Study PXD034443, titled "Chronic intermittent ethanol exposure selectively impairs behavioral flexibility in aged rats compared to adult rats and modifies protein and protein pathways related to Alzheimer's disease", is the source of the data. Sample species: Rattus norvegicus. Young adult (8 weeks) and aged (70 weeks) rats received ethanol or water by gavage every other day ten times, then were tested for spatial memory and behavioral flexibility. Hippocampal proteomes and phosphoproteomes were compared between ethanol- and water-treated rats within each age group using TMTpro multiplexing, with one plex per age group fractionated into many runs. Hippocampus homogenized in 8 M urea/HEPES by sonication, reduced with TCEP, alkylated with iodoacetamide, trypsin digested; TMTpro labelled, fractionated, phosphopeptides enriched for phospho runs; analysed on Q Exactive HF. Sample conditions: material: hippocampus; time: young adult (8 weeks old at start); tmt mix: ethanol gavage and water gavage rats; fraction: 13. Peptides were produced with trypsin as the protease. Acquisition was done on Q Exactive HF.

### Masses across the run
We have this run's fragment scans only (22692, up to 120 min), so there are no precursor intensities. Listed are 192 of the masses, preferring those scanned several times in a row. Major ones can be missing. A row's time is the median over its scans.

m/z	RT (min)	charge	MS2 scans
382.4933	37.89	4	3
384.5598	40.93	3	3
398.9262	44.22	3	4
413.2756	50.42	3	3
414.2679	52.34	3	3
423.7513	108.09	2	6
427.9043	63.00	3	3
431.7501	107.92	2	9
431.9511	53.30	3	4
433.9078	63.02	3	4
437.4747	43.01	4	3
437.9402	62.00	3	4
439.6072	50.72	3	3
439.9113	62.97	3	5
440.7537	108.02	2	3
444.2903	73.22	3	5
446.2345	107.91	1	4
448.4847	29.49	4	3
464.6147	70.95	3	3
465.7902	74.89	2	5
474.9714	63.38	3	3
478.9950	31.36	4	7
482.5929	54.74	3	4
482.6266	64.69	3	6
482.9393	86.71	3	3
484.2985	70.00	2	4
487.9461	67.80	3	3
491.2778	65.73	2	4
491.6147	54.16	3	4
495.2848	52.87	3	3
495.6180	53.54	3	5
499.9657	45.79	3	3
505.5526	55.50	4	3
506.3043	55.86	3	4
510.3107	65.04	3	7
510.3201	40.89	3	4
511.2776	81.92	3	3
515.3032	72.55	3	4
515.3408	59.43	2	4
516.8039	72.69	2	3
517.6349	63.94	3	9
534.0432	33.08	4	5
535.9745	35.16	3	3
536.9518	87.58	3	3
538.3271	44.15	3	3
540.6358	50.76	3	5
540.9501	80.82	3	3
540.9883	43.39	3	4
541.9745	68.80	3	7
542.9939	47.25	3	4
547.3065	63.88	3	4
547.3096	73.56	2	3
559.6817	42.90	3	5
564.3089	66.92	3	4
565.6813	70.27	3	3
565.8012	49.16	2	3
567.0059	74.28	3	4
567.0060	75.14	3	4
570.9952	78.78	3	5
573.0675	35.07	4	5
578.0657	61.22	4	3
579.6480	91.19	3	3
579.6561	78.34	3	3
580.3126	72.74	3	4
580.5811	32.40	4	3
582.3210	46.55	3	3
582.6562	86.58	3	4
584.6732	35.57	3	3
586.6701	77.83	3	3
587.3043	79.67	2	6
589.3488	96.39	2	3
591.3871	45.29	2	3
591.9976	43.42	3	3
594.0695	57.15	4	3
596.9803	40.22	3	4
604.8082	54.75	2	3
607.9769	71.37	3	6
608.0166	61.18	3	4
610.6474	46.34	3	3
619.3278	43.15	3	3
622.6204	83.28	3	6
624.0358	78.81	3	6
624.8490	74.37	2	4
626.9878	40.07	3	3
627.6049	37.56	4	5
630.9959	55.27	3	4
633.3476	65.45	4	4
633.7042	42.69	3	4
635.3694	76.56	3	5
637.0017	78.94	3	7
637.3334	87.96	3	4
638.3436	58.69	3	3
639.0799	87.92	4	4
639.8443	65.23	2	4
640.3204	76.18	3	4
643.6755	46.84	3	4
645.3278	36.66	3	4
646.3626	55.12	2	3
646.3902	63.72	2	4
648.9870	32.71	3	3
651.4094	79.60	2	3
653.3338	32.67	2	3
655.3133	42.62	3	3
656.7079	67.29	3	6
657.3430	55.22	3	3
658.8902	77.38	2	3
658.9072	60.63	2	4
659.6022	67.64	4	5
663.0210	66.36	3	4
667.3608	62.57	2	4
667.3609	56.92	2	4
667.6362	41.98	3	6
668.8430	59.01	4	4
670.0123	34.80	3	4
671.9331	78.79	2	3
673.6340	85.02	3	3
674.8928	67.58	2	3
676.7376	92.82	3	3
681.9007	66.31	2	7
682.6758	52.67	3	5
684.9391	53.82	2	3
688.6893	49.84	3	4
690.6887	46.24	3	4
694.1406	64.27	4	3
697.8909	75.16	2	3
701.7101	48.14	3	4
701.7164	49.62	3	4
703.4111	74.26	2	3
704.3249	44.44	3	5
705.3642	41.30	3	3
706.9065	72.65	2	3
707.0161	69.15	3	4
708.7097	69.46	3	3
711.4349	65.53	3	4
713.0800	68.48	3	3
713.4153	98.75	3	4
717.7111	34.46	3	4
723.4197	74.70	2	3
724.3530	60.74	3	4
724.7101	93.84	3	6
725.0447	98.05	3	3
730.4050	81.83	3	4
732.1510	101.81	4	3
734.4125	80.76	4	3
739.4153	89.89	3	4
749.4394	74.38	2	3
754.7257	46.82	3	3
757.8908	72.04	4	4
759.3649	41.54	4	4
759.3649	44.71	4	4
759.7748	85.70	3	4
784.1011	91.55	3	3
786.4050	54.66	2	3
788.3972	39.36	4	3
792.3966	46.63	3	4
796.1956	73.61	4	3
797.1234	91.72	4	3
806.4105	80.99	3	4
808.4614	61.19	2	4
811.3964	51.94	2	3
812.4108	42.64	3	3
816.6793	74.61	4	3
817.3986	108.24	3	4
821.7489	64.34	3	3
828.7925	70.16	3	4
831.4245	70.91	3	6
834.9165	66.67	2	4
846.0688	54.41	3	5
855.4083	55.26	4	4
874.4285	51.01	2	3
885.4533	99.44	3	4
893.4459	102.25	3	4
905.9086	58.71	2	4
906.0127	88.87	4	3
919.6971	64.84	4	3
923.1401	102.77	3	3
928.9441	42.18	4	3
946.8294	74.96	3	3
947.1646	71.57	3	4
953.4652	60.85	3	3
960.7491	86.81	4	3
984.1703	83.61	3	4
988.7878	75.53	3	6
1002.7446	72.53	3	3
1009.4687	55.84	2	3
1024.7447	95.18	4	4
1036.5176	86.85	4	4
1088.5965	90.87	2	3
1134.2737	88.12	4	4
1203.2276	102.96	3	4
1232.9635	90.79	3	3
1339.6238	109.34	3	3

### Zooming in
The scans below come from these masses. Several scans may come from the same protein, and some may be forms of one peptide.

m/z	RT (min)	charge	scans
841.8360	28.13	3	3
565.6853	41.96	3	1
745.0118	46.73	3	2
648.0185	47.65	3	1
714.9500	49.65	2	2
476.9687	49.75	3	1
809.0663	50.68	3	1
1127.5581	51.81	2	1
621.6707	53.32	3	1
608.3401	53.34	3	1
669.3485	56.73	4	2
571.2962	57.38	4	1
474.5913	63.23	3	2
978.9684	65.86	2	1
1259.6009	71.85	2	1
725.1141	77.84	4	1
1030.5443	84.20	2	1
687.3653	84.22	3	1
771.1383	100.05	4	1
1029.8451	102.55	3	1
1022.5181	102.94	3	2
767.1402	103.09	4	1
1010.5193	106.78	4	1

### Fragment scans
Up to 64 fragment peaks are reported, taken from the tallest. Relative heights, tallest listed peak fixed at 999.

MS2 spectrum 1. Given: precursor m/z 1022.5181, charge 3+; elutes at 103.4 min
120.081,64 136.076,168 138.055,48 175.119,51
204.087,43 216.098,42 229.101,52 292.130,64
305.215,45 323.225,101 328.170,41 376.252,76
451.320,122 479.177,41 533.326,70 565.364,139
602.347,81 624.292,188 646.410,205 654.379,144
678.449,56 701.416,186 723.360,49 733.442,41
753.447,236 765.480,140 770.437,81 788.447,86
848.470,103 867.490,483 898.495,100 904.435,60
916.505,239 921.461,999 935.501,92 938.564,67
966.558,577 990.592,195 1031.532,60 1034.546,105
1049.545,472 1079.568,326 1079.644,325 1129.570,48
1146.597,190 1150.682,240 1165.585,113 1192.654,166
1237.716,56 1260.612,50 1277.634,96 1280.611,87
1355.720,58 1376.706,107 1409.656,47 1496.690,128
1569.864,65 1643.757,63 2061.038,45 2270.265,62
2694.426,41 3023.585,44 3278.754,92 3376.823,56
Peak annotations: y(1) = 175.119; y(5) = 624.292; y(6) = 723.360; y(8) = 921.461; y(9) = 1034.546; y(10) = 1165.585; y(11) = 1280.611; y(12) = 1409.656; y(13) = 1496.690; y(14) = 1643.757; b(3) = 654.379; b(4) = 753.447; b(5) = 867.490; b(6) = 966.558; b(7) = 1079.644; b(8) = 1150.682; b(9) = 1237.716; b(12) = 1569.864; y(8)-NH3 = 904.435; a(6) = 938.564; internal ASG = 216.098; internal FSED = 479.177; imm F = 120.081; intact tag = 305.215
Best candidate: (tmtpro)-TTFVNVIASGQFSEDMIPTVGFNMR
Match confidence: very high, 99%
Source protein: ADP-ribosylation factor-like protein 8B (Arl8b, Q66HA6)

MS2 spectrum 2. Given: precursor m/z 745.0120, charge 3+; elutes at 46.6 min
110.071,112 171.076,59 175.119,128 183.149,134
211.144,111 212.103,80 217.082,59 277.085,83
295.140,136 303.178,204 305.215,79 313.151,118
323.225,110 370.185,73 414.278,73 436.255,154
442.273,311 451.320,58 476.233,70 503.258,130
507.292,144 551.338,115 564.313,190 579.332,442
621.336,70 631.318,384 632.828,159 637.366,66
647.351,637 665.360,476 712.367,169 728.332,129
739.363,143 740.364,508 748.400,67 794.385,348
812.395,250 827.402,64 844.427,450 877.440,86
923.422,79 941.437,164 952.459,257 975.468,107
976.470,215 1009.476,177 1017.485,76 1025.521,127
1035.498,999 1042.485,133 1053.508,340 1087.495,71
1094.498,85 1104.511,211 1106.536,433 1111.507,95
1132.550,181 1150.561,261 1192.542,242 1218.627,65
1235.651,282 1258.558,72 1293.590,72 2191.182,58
Peak annotations: y(1) = 175.119; y(2) = 303.178; y(4) = 503.258; y(6) = 631.318; y(8) = 844.427; y(9) = 975.468; y(10) = 1104.511; b(1) = 436.255; b(2) = 507.292; b(3) = 564.313; b(4) = 665.360; b(5) = 812.395; b(6) = 941.437; b(7) = 1042.485; b(9) = 1258.558; y(7)-NH3 = 728.332; y(8)-NH3 = 827.402; b(4)-H2O = 647.351; b(5)-CH4SO = 748.400; b(5)-H2O = 794.385; b(6)-CH4SO = 877.440; b(6)-H2O = 923.422; b(8)-H2O = 1111.507; a(4) = 637.366; intact tag = 305.215
Best candidate: (tmtpro)-MAGTM(ox)ETSEMVNGAAEQR
Match confidence: very high, 99%
Source protein: Spectrin beta chain (Sptbn1, A6JQC5)

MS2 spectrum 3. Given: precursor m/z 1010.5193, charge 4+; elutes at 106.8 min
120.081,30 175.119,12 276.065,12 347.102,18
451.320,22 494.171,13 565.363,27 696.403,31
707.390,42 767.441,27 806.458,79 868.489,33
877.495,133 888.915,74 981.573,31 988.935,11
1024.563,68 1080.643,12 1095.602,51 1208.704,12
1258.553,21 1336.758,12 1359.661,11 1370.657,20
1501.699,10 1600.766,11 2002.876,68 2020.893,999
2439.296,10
Peak annotations: y(1) = 451.320; y(2) = 565.363; y(3) = 696.403; y(4) = 767.441; y(5) = 868.489; y(6) = 981.573; y(7) = 1080.643; y(8) = 1208.704; y(9) = 1336.758; y(19) = 2439.296; b(4) = 707.390; b(5) = 806.458; b(6) = 877.495; b(7) = 1024.563; b(8) = 1095.602; b(10) = 1370.657; b(11) = 1501.699; b(12) = 1600.766; internal AC(cam)D = 347.102; internal FAC(cam)D = 494.171; imm F = 120.081
Best candidate: (tmtpro)-ESSVVAFAC(cam)DMVPFPVTTDMTLQQVLTAMNK(tmtpro)
Match confidence: very high, 99%
Source protein: Ro60, Y RNA binding protein (Ro60, A0ABK0LK12)

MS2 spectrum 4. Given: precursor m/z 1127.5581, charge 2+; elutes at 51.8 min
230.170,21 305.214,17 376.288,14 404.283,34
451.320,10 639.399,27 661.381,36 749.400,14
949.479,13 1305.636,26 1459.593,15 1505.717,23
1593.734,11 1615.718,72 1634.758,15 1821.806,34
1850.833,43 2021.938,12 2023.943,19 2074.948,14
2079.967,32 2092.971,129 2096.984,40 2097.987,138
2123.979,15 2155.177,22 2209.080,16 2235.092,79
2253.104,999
Peak annotations: y(1) = 451.320; y(3) = 639.399; y(8) = 1305.636; y(10) = 1505.717; y(11) = 1634.758; y(13) = 1850.833; b(1) = 404.283; b(4) = 749.400; b(6) = 949.479; b(11) = 1615.718; a(1) = 376.288; intact tag = 305.214
Best candidate: (tmtpro)-VSEEAESQQWDTSK(tmtpro) with a sodium ion in place of a proton (+21.982 Da); the site is not settled
Match confidence: low, 40%
Source protein: Spectrin beta chain (Sptbn1, A6JQC5), if the peptide is right

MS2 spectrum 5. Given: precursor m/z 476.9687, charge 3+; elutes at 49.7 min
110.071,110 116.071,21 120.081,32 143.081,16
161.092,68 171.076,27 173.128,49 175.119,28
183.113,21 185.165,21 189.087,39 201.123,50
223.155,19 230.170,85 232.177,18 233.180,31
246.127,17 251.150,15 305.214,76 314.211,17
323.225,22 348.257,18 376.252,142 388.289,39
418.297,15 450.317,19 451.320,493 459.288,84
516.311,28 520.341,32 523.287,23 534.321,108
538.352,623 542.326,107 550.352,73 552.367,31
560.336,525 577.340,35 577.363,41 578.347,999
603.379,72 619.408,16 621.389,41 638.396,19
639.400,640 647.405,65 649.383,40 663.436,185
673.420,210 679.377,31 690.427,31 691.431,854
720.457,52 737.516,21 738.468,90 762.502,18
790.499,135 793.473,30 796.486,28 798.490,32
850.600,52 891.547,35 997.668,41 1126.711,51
Peak annotations: y(1) = 451.320; y(2) = 538.352; y(3) = 639.400; y(4) = 738.468; b(1) = 376.252; b(3) = 578.347; b(4) = 691.431; b(5) = 790.499; b(6) = 891.547; y(2)-H2O = 520.341; y(3)-H2O = 621.389; y(4)-H2O = 720.457; b(2)-H2O = 459.288; b(3)-H2O = 560.336; b(4)-H2O = 673.420; a(1) = 348.257; a(3) = 550.352; a(4) = 663.436; a(5) = 762.502; internal TS-CO = 161.092; internal TS-H2O = 171.076; internal VT-CO = 173.128; internal VT-H2O = 183.113; internal TS = 189.087; internal VT = 201.123; intact tag = 305.214
Best candidate: (tmtpro)-ATTLVTSK(tmtpro)
Match confidence: very high, 99%
Source protein: Rho GTPase-activating protein 39 (Arhgap39, A6HSD4)

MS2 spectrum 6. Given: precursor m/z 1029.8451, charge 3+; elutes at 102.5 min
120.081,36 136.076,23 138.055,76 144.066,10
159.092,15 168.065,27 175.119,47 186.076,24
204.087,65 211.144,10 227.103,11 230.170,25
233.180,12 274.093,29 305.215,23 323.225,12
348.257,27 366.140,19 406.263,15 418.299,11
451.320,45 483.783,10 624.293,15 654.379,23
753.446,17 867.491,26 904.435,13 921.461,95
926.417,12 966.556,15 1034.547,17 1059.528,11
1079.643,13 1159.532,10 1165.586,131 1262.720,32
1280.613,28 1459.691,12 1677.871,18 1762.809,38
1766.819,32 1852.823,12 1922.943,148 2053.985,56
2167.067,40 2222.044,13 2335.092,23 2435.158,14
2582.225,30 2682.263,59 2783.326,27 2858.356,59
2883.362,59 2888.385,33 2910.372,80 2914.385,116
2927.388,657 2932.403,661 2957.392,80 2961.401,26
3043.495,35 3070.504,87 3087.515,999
Against scan 1, this peptide measures about 21.98 Da heavier. Shared peaks include that scan's b(6), b(7), y(1), y(5), y(8), y(9), y(10) and y(11).
Peak annotations: y(1) = 175.119; y(5) = 624.293; y(8) = 921.461; y(9) = 1034.547; y(10) = 1165.586; y(11) = 1280.613; y(21) = 2335.092; y(24) = 2682.263; b(1) = 406.263; b(3) = 654.379; b(4) = 753.446; b(5) = 867.491; b(6) = 966.556; b(7) = 1079.643; b(15) = 1922.943; b(16) = 2053.985; b(17) = 2167.067; y(8)-NH3 = 904.435; y(21)-NH3(2+) = 1159.532; p = 3087.515; imm F = 120.081; intact tag = 305.215
Best candidate: (tmtpro)-TTFVNVIASGQFSEDMIPTVGFNMR + a sodium ion in place of a proton (+21.982 Da) (site open)
Match confidence: high, 90%
Source protein: ADP-ribosylation factor-like protein 8B (Arl8b, Q66HA6)

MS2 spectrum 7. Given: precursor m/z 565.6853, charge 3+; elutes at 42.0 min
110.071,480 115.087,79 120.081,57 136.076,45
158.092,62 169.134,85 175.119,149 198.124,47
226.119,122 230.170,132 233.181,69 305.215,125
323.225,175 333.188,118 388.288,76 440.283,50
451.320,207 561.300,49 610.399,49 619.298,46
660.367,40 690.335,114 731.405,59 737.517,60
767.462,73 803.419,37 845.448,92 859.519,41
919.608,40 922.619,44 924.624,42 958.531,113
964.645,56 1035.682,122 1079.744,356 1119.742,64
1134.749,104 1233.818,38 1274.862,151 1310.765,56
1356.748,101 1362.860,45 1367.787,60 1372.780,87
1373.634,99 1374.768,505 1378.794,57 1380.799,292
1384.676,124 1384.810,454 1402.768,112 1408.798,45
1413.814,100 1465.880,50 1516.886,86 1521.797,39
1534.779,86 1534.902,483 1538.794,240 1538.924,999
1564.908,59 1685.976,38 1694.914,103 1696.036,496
Peak annotations: y(1) = 175.119; y(3) = 333.188; y(5) = 561.300; y(6) = 660.367; y(7) = 731.405; y(8) = 845.448; y(9) = 958.531; b(1) = 737.517; b(3) = 964.645; b(4) = 1035.682; b(5) = 1134.749; b(6) = 1233.818; b(7) = 1362.860; y(1)-NH3 = 158.092; intact tag = 305.215
Best candidate: (tmtpro)-K(tmtpro)INAVVETGR
Match confidence: high, 90%
Source protein: Spectrin beta chain (Sptbn1, A6JQC5)

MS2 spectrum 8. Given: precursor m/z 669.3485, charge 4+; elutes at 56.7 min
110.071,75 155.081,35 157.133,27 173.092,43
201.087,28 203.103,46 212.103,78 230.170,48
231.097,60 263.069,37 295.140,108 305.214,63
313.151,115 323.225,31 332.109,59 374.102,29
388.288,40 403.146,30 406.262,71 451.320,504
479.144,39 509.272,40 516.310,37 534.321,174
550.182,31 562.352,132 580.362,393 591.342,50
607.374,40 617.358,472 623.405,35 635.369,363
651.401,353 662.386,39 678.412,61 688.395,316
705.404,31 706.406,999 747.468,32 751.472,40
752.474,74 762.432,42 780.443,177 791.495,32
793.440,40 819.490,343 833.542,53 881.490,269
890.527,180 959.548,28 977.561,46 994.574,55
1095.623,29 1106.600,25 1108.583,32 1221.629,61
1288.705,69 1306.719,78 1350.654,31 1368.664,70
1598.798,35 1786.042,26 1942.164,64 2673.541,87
Peak annotations: y(1) = 451.320; y(2) = 580.362; y(3) = 651.401; y(4) = 780.443; y(5) = 881.490; y(6) = 994.574; y(7) = 1095.623; y(9) = 1306.719; b(1) = 406.262; b(2) = 534.321; b(3) = 635.369; b(4) = 706.406; b(5) = 819.490; b(6) = 890.527; b(7) = 977.561; b(8) = 1106.600; b(9) = 1221.629; b(10) = 1368.664; y(2)-H2O = 562.352; y(4)-H2O = 762.432; y(9)-H2O = 1288.705; b(2)-H2O = 516.310; b(3)-H2O = 617.358; b(4)-H2O = 688.395; b(7)-H2O = 959.548; b(10)-H2O = 1350.654; a(3) = 607.374; a(4) = 678.412; a(5) = 791.495; internal TA-H2O = 155.081; internal TA = 173.092; internal EA = 201.087; internal TE-CO = 203.103; internal PN = 212.103; internal TE = 231.097; internal DM(ox) = 263.069; internal PNT-H2O = 295.140; internal PNT = 313.151; internal SED = 332.109; internal ASED = 403.146; internal SEDM(ox) = 479.144; intact tag = 305.214
Best candidate: (tmtpro)-TQTAIASEDM(ox)PNTLTEAEK(tmtpro)
Match confidence: very high, 99%
Source protein: Spectrin beta chain (Sptbn1, A6JQC5)

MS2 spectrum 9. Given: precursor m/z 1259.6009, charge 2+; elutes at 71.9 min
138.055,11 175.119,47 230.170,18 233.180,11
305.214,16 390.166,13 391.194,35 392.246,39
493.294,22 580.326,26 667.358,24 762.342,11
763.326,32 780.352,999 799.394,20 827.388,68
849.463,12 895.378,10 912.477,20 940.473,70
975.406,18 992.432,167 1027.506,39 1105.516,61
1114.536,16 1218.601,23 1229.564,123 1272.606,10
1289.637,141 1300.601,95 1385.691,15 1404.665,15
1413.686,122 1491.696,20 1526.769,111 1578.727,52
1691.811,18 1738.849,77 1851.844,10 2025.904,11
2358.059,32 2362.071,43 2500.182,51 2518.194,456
Peak annotations: y(1) = 175.119; y(3) = 391.194; y(6) = 780.352; y(7) = 895.378; y(8) = 992.432; y(9) = 1105.516; y(10) = 1218.601; y(11) = 1289.637; y(12) = 1404.665; y(13) = 1491.696; y(14) = 1578.727; y(15) = 1691.811; y(16) = 1851.844; y(18) = 2025.904; b(1) = 392.246; b(2) = 493.294; b(3) = 580.326; b(4) = 667.358; b(5) = 827.388; b(6) = 940.473; b(7) = 1027.506; b(8) = 1114.536; b(9) = 1229.564; b(10) = 1300.601; b(11) = 1413.686; b(12) = 1526.769; b(14) = 1738.849; y(6)-H2O = 762.342; y(6)-NH3 = 763.326; y(8)-NH3 = 975.406; y(11)-NH3 = 1272.606; a(5) = 799.394; a(6) = 912.477; a(11) = 1385.691; p = 2518.194; internal PYE = 390.166; intact tag = 305.214
Best candidate: (tmtpro)-STSSC(cam)ISSDALLPDPYESER
Match confidence: very high, 99%
Source protein: Histone-lysine N-methyltransferase SETD7 (Setd7, A0A8I6A0F7)

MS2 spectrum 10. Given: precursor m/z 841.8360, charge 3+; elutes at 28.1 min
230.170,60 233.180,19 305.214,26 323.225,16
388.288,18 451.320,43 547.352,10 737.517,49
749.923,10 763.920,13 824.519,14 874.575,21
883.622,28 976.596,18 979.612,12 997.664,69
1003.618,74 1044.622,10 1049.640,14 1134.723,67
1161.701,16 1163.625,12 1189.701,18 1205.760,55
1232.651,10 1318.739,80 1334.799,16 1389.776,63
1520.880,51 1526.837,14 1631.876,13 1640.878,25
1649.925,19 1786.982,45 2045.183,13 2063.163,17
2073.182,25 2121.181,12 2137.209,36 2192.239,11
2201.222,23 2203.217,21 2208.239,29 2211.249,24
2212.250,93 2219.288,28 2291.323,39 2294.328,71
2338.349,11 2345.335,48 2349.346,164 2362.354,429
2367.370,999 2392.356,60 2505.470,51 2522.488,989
Peak annotations: y(1) = 451.320; y(2) = 883.622; y(3) = 997.664; y(4) = 1134.723; y(5) = 1205.760; y(6) = 1334.799; y(7) = 1520.880; y(8) = 1649.925; y(9) = 1786.982; b(1) = 737.517; b(2) = 874.575; b(3) = 1003.618; b(4) = 1189.701; b(5) = 1318.739; b(6) = 1389.776; b(7) = 1526.837; b(7)(2+) = 763.920; b(8) = 1640.878; b(9) = 2073.182; a(4) = 1161.701; a(9) = 2045.183; intact tag = 305.214
Best candidate: (tmtpro)-K(tmtpro)HEWEAHNK(tmtpro)K(tmtpro)
Match confidence: very high, 99%
Source protein: Spectrin beta chain (Sptbn1, A6JQC5)

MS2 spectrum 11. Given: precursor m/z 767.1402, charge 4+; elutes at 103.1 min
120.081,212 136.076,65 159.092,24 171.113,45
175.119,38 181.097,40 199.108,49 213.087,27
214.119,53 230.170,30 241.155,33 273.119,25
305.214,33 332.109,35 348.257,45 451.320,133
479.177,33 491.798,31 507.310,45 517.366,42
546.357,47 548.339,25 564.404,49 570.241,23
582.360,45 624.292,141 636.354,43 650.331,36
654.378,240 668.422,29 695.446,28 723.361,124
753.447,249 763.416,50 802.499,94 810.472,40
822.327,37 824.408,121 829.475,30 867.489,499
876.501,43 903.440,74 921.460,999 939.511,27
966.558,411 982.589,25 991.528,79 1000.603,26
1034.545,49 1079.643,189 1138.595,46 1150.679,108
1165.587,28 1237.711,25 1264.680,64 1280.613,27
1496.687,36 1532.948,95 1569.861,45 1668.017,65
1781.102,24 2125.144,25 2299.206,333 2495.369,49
Same neutral mass as scan 1, at another charge and at about the same time. The peaks in common include that scan's y(1), y(5), y(6), y(8), y(9), y(10), y(11) and y(13).
Peak annotations: y(1) = 175.119; y(5) = 624.292; y(6) = 723.361; y(7) = 824.408; y(8) = 921.460; y(9) = 1034.545; y(10) = 1165.587; y(11) = 1280.613; y(13) = 1496.687; b(2) = 507.310; b(3) = 654.378; b(4) = 753.447; b(5) = 867.489; b(6) = 966.558; b(7) = 1079.643; b(8) = 1150.679; b(9) = 1237.711; b(12) = 1569.861; internal PT-CO = 171.113; internal PT-H2O = 181.097; internal PT = 199.108; internal VN = 214.119; internal SGQ = 273.119; internal SED = 332.109; internal FSED = 479.177; imm F = 120.081; intact tag = 305.214
Best candidate: (tmtpro)-TTFVNVIASGQFSEDMIPTVGFNMR
Match confidence: very high, 99%
Source protein: ADP-ribosylation factor-like protein 8B (Arl8b, Q66HA6)

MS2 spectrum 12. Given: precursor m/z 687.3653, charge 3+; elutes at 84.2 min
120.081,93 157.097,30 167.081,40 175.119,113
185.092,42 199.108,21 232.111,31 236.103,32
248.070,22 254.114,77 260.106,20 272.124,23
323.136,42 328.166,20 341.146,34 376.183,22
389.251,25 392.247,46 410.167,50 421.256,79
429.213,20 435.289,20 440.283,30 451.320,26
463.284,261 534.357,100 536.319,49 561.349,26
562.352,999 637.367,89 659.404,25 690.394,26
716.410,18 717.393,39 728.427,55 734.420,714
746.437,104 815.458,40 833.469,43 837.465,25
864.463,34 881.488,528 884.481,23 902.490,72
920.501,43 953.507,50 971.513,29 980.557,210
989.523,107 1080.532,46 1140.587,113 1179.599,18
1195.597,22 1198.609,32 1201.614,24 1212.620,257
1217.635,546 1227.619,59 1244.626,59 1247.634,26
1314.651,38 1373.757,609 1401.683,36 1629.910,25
Peak annotations: y(1) = 175.119; y(3) = 389.251; y(4) = 536.319; y(5) = 637.367; y(6) = 734.420; y(7) = 881.488; y(8) = 980.557; y(9) = 1140.587; y(10) = 1227.619; y(11) = 1314.651; y(12) = 1401.683; b(1) = 392.247; b(2) = 463.284; b(3) = 562.352; b(4) = 659.404; b(5) = 746.437; b(6) = 833.469; b(7) = 920.501; b(8) = 1080.532; b(9) = 1179.599; y(6)-H2O = 716.410; y(6)-NH3 = 717.393; y(7)-NH3 = 864.463; b(5)-H2O = 728.427; b(6)-H2O = 815.458; b(7)-H2O = 902.490; a(2) = 435.289; a(3) = 534.357; internal PS-CO = 157.097; internal PS-H2O = 167.081; internal PS = 185.092; internal PT = 199.108; internal C(cam)V-CO = 232.111; internal SC(cam) = 248.070; internal PSS-H2O = 254.114; internal C(cam)V = 260.106; internal PSS = 272.124; imm F = 120.081
Best candidate: (tmtpro)-SAVPSSSC(cam)VFPTFTLR
Match confidence: very high, 99%
Source protein: Rho GTPase-activating protein 39 (Arhgap39, A6HSD4)

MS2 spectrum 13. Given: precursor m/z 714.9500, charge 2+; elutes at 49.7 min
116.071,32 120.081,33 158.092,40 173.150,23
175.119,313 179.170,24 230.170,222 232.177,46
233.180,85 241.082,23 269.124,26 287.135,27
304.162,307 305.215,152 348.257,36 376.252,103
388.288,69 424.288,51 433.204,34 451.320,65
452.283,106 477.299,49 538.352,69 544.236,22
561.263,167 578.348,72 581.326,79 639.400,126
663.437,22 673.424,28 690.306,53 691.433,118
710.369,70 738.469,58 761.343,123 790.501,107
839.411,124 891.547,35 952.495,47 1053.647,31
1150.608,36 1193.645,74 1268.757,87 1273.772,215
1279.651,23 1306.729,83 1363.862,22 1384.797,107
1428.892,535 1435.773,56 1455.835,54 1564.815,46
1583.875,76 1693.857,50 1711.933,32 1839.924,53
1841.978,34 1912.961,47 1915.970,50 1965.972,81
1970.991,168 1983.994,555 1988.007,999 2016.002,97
Same neutral mass as scan 5, at another charge and at about the same time. Shared peaks include that scan's b(3), b(4), b(5), b(6), y(1), y(2), y(3) and y(4).
Peak annotations: y(1) = 451.320; y(2) = 538.352; y(3) = 639.400; y(4) = 738.469; y(7) = 1053.647; b(1) = 376.252; b(2) = 477.299; b(3) = 578.348; b(4) = 691.433; b(5) = 790.501; b(6) = 891.547; b(4)-H2O = 673.424; a(1) = 348.257; a(4) = 663.437; p = 1428.892; intact tag = 305.215
Best candidate: (tmtpro)-ATTLVTSK(tmtpro)
Match confidence: high, 90%
Source protein: Rho GTPase-activating protein 39 (Arhgap39, A6HSD4)
Likely also present: (tmtpro)-FEEEIK(tmtpro)AEQEER, 3+, precursor 715.72. Ions: y(1) = 175.119; y(2) = 304.162; y(3) = 433.204; y(4) = 561.263; b(2) = 581.326; y(5) = 690.306; b(3) = 710.369; y(6) = 761.343; b(4) = 839.411; b(5) = 952.495; y(7) = 1193.645; y(8) = 1306.729; b(6) = 1384.797; y(9) = 1435.773; b(7) = 1455.835; y(10) = 1564.815; y(11) = 1693.857; b(10) = 1841.978

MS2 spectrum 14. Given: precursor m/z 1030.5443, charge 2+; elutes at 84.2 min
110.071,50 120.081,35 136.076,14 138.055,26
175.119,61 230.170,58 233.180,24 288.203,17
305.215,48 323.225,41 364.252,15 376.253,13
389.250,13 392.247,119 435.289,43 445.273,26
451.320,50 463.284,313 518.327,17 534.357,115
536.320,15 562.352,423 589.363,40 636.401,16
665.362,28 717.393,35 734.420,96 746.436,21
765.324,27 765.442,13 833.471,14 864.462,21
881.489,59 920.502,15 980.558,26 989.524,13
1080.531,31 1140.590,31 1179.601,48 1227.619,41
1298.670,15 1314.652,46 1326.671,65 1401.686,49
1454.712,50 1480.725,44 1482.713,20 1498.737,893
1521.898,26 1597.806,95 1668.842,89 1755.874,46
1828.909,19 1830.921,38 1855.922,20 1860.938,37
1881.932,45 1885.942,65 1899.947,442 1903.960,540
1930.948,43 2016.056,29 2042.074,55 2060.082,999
The same neutral mass as scan 12, at another charge and at about the same time. The peaks in common include that scan's y(4), y(6), y(7), y(8), y(9), y(10), y(11) and y(12).
Peak annotations: y(1) = 175.119; y(2) = 288.203; y(3) = 389.250; y(4) = 536.320; y(6) = 734.420; y(7) = 881.489; y(8) = 980.558; y(9) = 1140.590; y(10) = 1227.619; y(11) = 1314.652; y(12) = 1401.686; y(13) = 1498.737; y(14) = 1597.806; y(15) = 1668.842; b(1) = 392.247; b(2) = 463.284; b(3) = 562.352; b(5) = 746.436; b(6) = 833.471; b(7) = 920.502; b(8) = 1080.531; b(9) = 1179.601; b(10) = 1326.671; y(6)-NH3 = 717.393; y(7)-NH3 = 864.462; y(13)-H2O = 1480.725; b(2)-H2O = 445.273; a(1) = 364.252; a(2) = 435.289; a(3) = 534.357; a(10) = 1298.670; p = 2060.082; imm F = 120.081; intact tag = 305.215
Best candidate: (tmtpro)-SAVPSSSC(cam)VFPTFTLR
Match confidence: very high, 99%
Source protein: Rho GTPase-activating protein 39 (Arhgap39, A6HSD4)

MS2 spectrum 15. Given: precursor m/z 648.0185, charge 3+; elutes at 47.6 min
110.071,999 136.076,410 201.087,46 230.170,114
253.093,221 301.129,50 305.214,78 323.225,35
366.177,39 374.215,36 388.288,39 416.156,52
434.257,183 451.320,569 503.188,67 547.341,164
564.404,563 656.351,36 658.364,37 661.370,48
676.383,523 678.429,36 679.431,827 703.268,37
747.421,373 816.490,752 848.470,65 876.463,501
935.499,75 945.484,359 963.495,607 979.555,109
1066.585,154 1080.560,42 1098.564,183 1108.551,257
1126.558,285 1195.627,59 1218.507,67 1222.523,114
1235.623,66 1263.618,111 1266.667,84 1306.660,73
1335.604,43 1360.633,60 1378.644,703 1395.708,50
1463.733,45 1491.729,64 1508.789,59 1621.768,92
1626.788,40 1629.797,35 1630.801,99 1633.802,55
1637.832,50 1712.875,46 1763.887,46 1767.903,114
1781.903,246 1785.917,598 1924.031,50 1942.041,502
Peak annotations: y(1) = 451.320; y(2) = 564.404; y(3) = 679.431; y(4) = 816.490; y(5) = 979.555; y(6) = 1066.585; y(7) = 1195.627; y(8) = 1266.667; y(9) = 1395.708; y(10) = 1508.789; b(1) = 434.257; b(2) = 547.341; b(3) = 676.383; b(4) = 747.421; b(5) = 876.463; b(6) = 963.495; b(7) = 1126.558; b(8) = 1263.618; b(9) = 1378.644; b(10) = 1491.729; b(6)-H2O = 945.484; b(7)-H2O = 1108.551; b(9)-H2O = 1360.633; a(5) = 848.470; a(6) = 935.499; a(7) = 1098.564; a(8) = 1235.623; a(10) = 1463.733; p = 1942.041; internal EA = 201.087; internal HD = 253.093; internal YH = 301.129; internal HDI = 366.177; internal YHD = 416.156; internal SYHD = 503.188; imm H = 110.071; imm Y = 136.076; intact tag = 305.214
Best candidate: (tmtpro)-ELEAESYHDIK(tmtpro)
Match confidence: very high, 99%
Source protein: Spectrin beta chain (Sptbn1, A6JQC5)

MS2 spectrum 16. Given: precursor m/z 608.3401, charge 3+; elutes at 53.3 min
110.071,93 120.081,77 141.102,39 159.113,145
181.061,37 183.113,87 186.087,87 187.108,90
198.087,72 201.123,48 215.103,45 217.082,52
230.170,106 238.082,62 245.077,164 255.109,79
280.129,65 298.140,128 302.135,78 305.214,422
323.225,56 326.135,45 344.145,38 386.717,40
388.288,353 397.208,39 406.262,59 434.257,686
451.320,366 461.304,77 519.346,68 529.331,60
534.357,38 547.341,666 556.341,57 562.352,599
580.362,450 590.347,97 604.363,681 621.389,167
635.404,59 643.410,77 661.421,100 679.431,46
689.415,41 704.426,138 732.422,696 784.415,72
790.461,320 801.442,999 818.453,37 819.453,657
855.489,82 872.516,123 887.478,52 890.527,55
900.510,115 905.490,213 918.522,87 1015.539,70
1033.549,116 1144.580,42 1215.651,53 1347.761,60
Peak annotations: y(1) = 451.320; y(2) = 580.362; y(3) = 679.431; y(4) = 790.461; y(5) = 905.490; b(1) = 434.257; b(2) = 547.341; b(3) = 604.363; b(4) = 732.422; b(5) = 819.453; b(6) = 918.522; b(7) = 1033.549; b(8) = 1144.580; y(2)-H2O = 562.352; y(3)-H2O = 661.421; y(5)-H2O = 887.478; b(2)-H2O = 529.331; b(5)-H2O = 801.442; b(6)-H2O = 900.510; b(7)-H2O = 1015.539; a(1) = 406.262; a(2) = 519.346; a(4) = 704.426; a(6) = 890.527; internal SV-CO = 159.113; internal GQ = 186.087; internal SV = 187.108; internal VD = 215.103; internal SVD = 302.135; internal VDE(-h2o) = 326.135; intact tag = 305.214
Best candidate: (tmtpro)-EIGQSVDE(-h2o)VEK(tmtpro)
Match confidence: moderate, 80%
Close rivals: (tmtpro)-EIGQSVD(-h2o)EVEK(tmtpro) (very low, 5%)
Positional isomers that this scan does not fully resolve.
Source protein: Spectrin beta chain (Sptbn1, A6JQC5)

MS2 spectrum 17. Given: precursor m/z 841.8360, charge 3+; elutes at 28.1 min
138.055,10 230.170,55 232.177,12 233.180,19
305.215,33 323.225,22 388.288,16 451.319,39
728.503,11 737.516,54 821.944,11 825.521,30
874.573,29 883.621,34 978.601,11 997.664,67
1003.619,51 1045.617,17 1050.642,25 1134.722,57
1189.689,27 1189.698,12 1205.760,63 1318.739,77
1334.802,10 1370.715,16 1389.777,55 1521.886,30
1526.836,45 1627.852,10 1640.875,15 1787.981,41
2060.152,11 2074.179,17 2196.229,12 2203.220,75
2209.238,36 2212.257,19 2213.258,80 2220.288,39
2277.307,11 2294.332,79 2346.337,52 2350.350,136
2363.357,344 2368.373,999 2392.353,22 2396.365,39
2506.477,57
Same precursor as scan 10 and at about the same time. The peaks in common include that scan's b(7), b(8), y(1), y(2), y(3), y(4), y(5) and y(6).
Peak annotations: y(1) = 451.319; y(2) = 883.621; y(3) = 997.664; y(4) = 1134.722; y(5) = 1205.760; y(6) = 1334.802; b(1) = 737.516; b(2) = 874.573; b(3) = 1003.619; b(4) = 1189.698; b(5) = 1318.739; b(6) = 1389.777; b(7) = 1526.836; b(8) = 1640.875; intact tag = 305.215
Best candidate: (tmtpro)-K(tmtpro)HEWEAHNK(tmtpro)K(tmtpro)
Match confidence: very high, 99%
Source protein: Spectrin beta chain (Sptbn1, A6JQC5)

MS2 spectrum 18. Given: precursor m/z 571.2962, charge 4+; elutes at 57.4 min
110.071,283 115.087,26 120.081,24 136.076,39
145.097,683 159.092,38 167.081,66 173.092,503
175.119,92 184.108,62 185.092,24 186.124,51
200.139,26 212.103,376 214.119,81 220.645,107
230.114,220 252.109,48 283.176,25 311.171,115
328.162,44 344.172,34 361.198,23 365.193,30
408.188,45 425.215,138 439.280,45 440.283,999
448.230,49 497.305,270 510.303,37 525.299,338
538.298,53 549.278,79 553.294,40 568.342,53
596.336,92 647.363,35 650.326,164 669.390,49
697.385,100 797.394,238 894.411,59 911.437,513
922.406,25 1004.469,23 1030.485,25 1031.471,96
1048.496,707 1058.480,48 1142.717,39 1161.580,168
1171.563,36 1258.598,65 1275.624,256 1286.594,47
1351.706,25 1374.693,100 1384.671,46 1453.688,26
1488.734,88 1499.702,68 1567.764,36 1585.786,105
Peak annotations: y(1) = 175.119; y(2) = 361.198; y(3) = 448.230; y(4) = 549.278; y(5) = 650.326; y(6) = 797.394; y(7) = 911.437; y(8) = 1048.496; y(9) = 1161.580; y(10) = 1275.624; y(11) = 1374.693; y(12) = 1488.734; y(13) = 1585.786; b(4) = 697.385; y(2)-NH3 = 344.172; y(7)-NH3 = 894.411; y(8)-H2O = 1030.485; y(8)-NH3 = 1031.471; y(10)-NH3 = 1258.598; y(13)-H2O = 1567.764; a(4) = 669.390; internal PN-CO = 184.108; internal NV-CO = 186.124; internal PN = 212.103; internal NV = 214.119; internal HN = 252.109; internal PNV = 311.171; internal NVN = 328.162; internal NIH = 365.193; internal PNVN = 425.215; internal PNVNI = 538.298; imm H = 110.071; imm F = 120.081; imm Y = 136.076; imm W = 159.092
Best candidate: (tmtpro)-TAGYPNVNIHNFTTSWR
Match confidence: very high, 99%
Source protein: Spectrin beta chain (Sptbn1, A6JQC5)

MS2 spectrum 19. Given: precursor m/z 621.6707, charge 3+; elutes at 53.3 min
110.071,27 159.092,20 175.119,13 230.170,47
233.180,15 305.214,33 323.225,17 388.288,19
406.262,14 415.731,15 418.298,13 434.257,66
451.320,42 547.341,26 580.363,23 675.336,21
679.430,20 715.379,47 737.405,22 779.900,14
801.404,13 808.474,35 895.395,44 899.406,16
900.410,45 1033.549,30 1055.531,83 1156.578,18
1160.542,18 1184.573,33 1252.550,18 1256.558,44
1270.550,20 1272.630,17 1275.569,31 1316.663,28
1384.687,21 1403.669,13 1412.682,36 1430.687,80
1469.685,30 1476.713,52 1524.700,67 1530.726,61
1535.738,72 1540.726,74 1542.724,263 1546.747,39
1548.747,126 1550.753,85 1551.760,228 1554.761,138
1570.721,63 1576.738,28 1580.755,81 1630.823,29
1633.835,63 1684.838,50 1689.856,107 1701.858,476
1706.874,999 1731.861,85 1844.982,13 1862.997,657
Peak annotations: y(1) = 451.320; y(2) = 580.363; y(3) = 679.430; y(4)(2+) = 415.731; y(9) = 1316.663; y(10)(2+) = 715.379; b(1) = 434.257; b(2) = 547.341; b(7) = 1033.549; b(8) = 1184.573; b(10) = 1412.682; a(1) = 406.262; a(8) = 1156.578; a(10) = 1384.687; p = 1862.997; intact tag = 305.214
Best candidate: (tmtpro)-EIGQSVDEVEK(tmtpro) plus a sodium ion in place of a proton (+21.982 Da), site not determined
Match confidence: low, 40%
Source protein: Spectrin beta chain (Sptbn1, A6JQC5), if the peptide is right

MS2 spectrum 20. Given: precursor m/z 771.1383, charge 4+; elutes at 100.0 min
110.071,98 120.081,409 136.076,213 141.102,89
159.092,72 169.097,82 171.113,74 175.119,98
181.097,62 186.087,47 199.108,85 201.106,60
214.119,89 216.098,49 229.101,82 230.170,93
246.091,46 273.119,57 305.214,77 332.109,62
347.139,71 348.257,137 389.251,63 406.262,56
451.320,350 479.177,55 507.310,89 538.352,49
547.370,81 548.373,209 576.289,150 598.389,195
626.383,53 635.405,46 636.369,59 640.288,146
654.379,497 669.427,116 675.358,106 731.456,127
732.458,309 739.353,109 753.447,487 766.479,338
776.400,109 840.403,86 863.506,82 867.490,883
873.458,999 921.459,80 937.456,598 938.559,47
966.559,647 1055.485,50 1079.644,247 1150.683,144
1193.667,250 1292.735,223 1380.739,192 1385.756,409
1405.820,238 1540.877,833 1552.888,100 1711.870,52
Compared with scan 1, the neutral mass is about 15.99 Da heavier. Recurring here: that scan's b(3), b(4), b(5), b(6), b(7), b(8) and y(1). Shifted by that mass: scan 1's y(5) to 640.288, y(6) to 739.353, y(8) to 937.456.
Peak annotations: y(1) = 175.119; y(5) = 640.288; y(6) = 739.353; y(7) = 840.403; y(8) = 937.456; b(1) = 406.262; b(2) = 507.310; b(3) = 654.379; b(4) = 753.447; b(5) = 867.490; b(6) = 966.559; b(7) = 1079.644; b(8) = 1150.683; y(5)-CH4SO = 576.289; y(6)-CH4SO = 675.358; y(7)-CH4SO = 776.400; y(8)-CH4SO = 873.458; b(3)-H2O = 636.369; a(3) = 626.383; a(6) = 938.559; internal ASG = 216.098; internal SGQ = 273.119; internal SED = 332.109; internal FSED = 479.177; imm F = 120.081; intact tag = 305.214
Best candidate: (tmtpro)-TTFVNVIASGQFSEDMIPTVGFNM(ox)R
Match confidence: very high, 99%
Source protein: ADP-ribosylation factor-like protein 8B (Arl8b, Q66HA6)

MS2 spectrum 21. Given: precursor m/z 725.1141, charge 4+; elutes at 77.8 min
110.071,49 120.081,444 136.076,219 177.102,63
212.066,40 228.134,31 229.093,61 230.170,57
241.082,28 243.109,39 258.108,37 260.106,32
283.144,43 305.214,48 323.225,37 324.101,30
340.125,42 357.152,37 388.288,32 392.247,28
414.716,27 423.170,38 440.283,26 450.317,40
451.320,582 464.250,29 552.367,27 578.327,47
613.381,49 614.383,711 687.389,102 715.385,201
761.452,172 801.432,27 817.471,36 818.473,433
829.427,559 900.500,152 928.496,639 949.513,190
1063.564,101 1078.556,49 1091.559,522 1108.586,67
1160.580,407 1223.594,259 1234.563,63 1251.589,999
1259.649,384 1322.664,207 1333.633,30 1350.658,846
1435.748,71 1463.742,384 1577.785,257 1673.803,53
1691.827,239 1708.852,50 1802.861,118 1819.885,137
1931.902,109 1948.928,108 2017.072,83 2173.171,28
Peak annotations: y(1) = 451.320; y(2) = 614.383; y(3) = 761.452; y(4) = 818.473; y(5) = 949.513; y(6) = 1078.556; b(1) = 392.247; b(2) = 578.327; b(3) = 715.385; b(4) = 829.427; b(5) = 928.496; b(6) = 1091.559; b(7) = 1251.589; b(8) = 1350.658; b(9) = 1463.742; b(10) = 1577.785; b(11) = 1691.827; b(12) = 1819.885; b(13) = 1948.928; b(7)-NH3 = 1234.563; b(8)-NH3 = 1333.633; b(11)-H2O = 1673.803; b(12)-NH3 = 1802.861; b(13)-NH3 = 1931.902; a(3) = 687.389; a(4) = 801.432; a(5) = 900.500; a(6) = 1063.564; a(7) = 1223.594; a(8) = 1322.664; a(9) = 1435.748; internal IN = 228.134; internal NN = 229.093; internal NQ = 243.109; internal QE = 258.108; internal C(cam)V = 260.106; internal YC(cam) = 324.101; internal NNQ = 357.152; internal VYC(cam) = 423.170; imm H = 110.071; imm F = 120.081; imm Y = 136.076; intact tag = 305.214
Best candidate: (tmtpro)-SWHNVYC(cam)VINNQEMGFYK(tmtpro)
Match confidence: very high, 99%
Source protein: Spectrin beta chain (Sptbn1, A6JQC5)

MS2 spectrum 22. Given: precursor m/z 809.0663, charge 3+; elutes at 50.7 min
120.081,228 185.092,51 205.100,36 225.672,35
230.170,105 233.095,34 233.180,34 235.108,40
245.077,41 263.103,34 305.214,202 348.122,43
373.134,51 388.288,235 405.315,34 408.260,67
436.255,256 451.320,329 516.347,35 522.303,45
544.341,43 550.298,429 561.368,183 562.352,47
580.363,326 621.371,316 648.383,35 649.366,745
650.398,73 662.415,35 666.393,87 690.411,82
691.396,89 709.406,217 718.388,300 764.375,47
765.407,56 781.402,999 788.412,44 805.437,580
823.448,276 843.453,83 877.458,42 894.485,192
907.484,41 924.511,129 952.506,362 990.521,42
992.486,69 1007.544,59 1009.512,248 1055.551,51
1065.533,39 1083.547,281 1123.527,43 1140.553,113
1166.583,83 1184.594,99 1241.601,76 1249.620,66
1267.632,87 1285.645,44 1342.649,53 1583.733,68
Peak annotations: y(1) = 451.320; y(2) = 580.363; y(3) = 709.406; y(4) = 823.448; y(5) = 894.485; y(6) = 1009.512; y(7) = 1140.553; y(8) = 1241.601; y(9) = 1342.649; b(2) = 561.368; b(3) = 690.411; b(4) = 805.437; b(5) = 952.506; b(6) = 1083.547; b(7) = 1184.594; b(8) = 1285.645; y(2)-H2O = 562.352; y(3)-H2O = 691.396; y(5)-NH3 = 877.458; y(6)-NH3 = 992.486; y(7)-NH3 = 1123.527; b(2)-NH3 = 544.341; b(4)-NH3 = 788.412; b(6)-H2O = 1065.533; b(7)-H2O = 1166.583; b(8)-H2O = 1267.632; a(1) = 405.315; a(3) = 662.415; a(5) = 924.511; a(6) = 1055.551; internal MT-CO = 205.100; internal MT = 233.095; internal DF-CO = 235.108; internal ED = 245.077; internal DF = 263.103; internal TMD = 348.122; internal QED = 373.134; imm F = 120.081; intact tag = 305.214
Best candidate: K(tmtpro)QEDFMTTMDANEEK(tmtpro)
Match confidence: moderate, 80%
Close rivals: (tmtpro)-KQEDFMTTMDANEEK(tmtpro) (very low, 20%)
Positional isomers that this scan does not fully resolve.
Source protein: Spectrin beta chain (Sptbn1, A6JQC5)

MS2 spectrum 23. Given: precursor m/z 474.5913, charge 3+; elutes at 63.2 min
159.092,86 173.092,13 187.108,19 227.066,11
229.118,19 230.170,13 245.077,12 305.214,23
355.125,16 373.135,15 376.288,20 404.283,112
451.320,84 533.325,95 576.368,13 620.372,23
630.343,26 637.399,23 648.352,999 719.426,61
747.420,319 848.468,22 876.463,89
Peak annotations: y(1) = 451.320; y(2) = 637.399; b(3) = 373.135; y(2)-NH3 = 620.372; b(2)-NH3 = 227.066; b(3)-H2O = 355.125; imm W = 159.092; intact tag = 305.214
Best candidate: ENEVLEAWK(tmtpro)
Match confidence: moderate, 75%
Source protein: Spectrin beta chain (Sptbn1, A6JQC5), if the peptide is right

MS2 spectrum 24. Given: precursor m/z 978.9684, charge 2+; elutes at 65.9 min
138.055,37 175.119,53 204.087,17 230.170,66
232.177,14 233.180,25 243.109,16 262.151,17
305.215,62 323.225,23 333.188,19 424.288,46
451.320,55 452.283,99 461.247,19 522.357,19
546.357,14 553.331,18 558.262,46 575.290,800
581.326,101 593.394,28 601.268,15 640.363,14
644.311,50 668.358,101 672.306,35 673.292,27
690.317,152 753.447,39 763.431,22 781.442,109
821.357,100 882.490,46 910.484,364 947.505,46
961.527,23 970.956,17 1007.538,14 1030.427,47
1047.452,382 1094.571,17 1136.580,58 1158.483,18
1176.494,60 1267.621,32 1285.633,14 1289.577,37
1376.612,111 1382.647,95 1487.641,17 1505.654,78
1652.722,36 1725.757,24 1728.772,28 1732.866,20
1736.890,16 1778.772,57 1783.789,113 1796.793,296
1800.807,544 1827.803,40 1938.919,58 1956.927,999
Peak annotations: y(1) = 175.119; y(2) = 262.151; y(3) = 333.188; y(4) = 461.247; y(5) = 575.290; y(6) = 690.317; y(7) = 821.357; y(9) = 1047.452; y(10) = 1176.494; y(11) = 1289.577; y(12) = 1376.612; y(13) = 1505.654; b(1) = 452.283; b(2) = 581.326; b(3) = 668.358; b(4) = 781.442; b(5) = 910.484; b(6) = 1007.538; b(7) = 1136.580; b(8) = 1267.621; b(9) = 1382.647; y(5)-NH3 = 558.262; y(6)-H2O = 672.306; y(6)-NH3 = 673.292; y(9)-NH3 = 1030.427; y(10)-H2O = 1158.483; y(13)-H2O = 1487.641; b(4)-H2O = 763.431; a(1) = 424.288; a(2) = 553.331; a(3) = 640.363; a(4) = 753.447; a(5) = 882.490; p = 1956.927; internal NQ = 243.109; intact tag = 305.215
Best candidate: (tmtpro)-FESLEPEMN(deam)NQASR
Match confidence: very high, 99%
Source protein: Spectrin beta chain (Sptbn1, A6JQC5)

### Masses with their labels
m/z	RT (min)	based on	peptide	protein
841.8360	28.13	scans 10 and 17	(tmtpro)-K(tmtpro)HEWEAHNK(tmtpro)K(tmtpro)	Sptbn1
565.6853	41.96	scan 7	(tmtpro)-K(tmtpro)INAVVETGR	Sptbn1
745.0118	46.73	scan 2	(tmtpro)-MAGTM(ox)ETSEMVNGAAEQR	Sptbn1
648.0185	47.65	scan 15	(tmtpro)-ELEAESYHDIK(tmtpro)	Sptbn1
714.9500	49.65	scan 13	(tmtpro)-ATTLVTSK(tmtpro)	Arhgap39
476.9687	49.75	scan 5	(tmtpro)-ATTLVTSK(tmtpro)	Arhgap39
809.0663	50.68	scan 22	K(tmtpro)QEDFMTTMDANEEK(tmtpro) (site uncertain)	Sptbn1
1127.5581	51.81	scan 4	(tmtpro)-VSEEAESQQWDTSK(tmtpro) and a sodium ion in place of a proton (+21.982 Da), position not fixed by the fragments (only a guess)	Sptbn1, if the peptide is right
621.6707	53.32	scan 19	(tmtpro)-EIGQSVDEVEK(tmtpro) and a sodium ion in place of a proton (+21.982 Da), position not fixed by the fragments (only a guess)	Sptbn1, if the peptide is right
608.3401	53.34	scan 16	(tmtpro)-EIGQSVDE(-h2o)VEK(tmtpro) (site uncertain)	Sptbn1
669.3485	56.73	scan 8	(tmtpro)-TQTAIASEDM(ox)PNTLTEAEK(tmtpro)	Sptbn1
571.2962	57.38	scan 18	(tmtpro)-TAGYPNVNIHNFTTSWR	Sptbn1
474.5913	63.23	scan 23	ENEVLEAWK(tmtpro) (uncertain)	Sptbn1, if the peptide is right
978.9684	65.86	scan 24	(tmtpro)-FESLEPEMN(deam)NQASR	Sptbn1
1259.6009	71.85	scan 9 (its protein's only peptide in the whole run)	(tmtpro)-STSSC(cam)ISSDALLPDPYESER	Setd7 (rests on one peptide)
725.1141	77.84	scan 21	(tmtpro)-SWHNVYC(cam)VINNQEMGFYK(tmtpro)	Sptbn1
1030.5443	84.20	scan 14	(tmtpro)-SAVPSSSC(cam)VFPTFTLR	Arhgap39
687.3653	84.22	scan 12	(tmtpro)-SAVPSSSC(cam)VFPTFTLR	Arhgap39
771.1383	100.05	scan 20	(tmtpro)-TTFVNVIASGQFSEDMIPTVGFNM(ox)R	Arl8b
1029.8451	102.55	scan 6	(tmtpro)-TTFVNVIASGQFSEDMIPTVGFNMR with a sodium ion in place of a proton (+21.982 Da) (unlocalised)	Arl8b
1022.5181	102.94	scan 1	(tmtpro)-TTFVNVIASGQFSEDMIPTVGFNMR	Arl8b
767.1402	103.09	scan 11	(tmtpro)-TTFVNVIASGQFSEDMIPTVGFNMR	Arl8b
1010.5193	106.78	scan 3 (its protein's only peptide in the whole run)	(tmtpro)-ESSVVAFAC(cam)DMVPFPVTTDMTLQQVLTAMNK(tmtpro)	Ro60 (rests on one peptide)

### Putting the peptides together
- Scans 2, 7, 8, 10, 15, 16, 17, 18, 21, 22 and 24: 10 peptides of Spectrin beta chain (Sptbn1, A6JQC5). These scans cover residues 187-203, 487-497, 891-904, 1081-1099, 1210-1233, 2044-2054, 2140-2157, 2206-2215 and 2220-2237 of its 2363 residues. Scans 4, 19 and 23 may belong here too.
- Scans 5, 12, 13 and 14: 2 peptides of Rho GTPase-activating protein 39 (Arhgap39, A6HSD4). These scans cover residues 157-164 and 666-681 of its 1203 residues.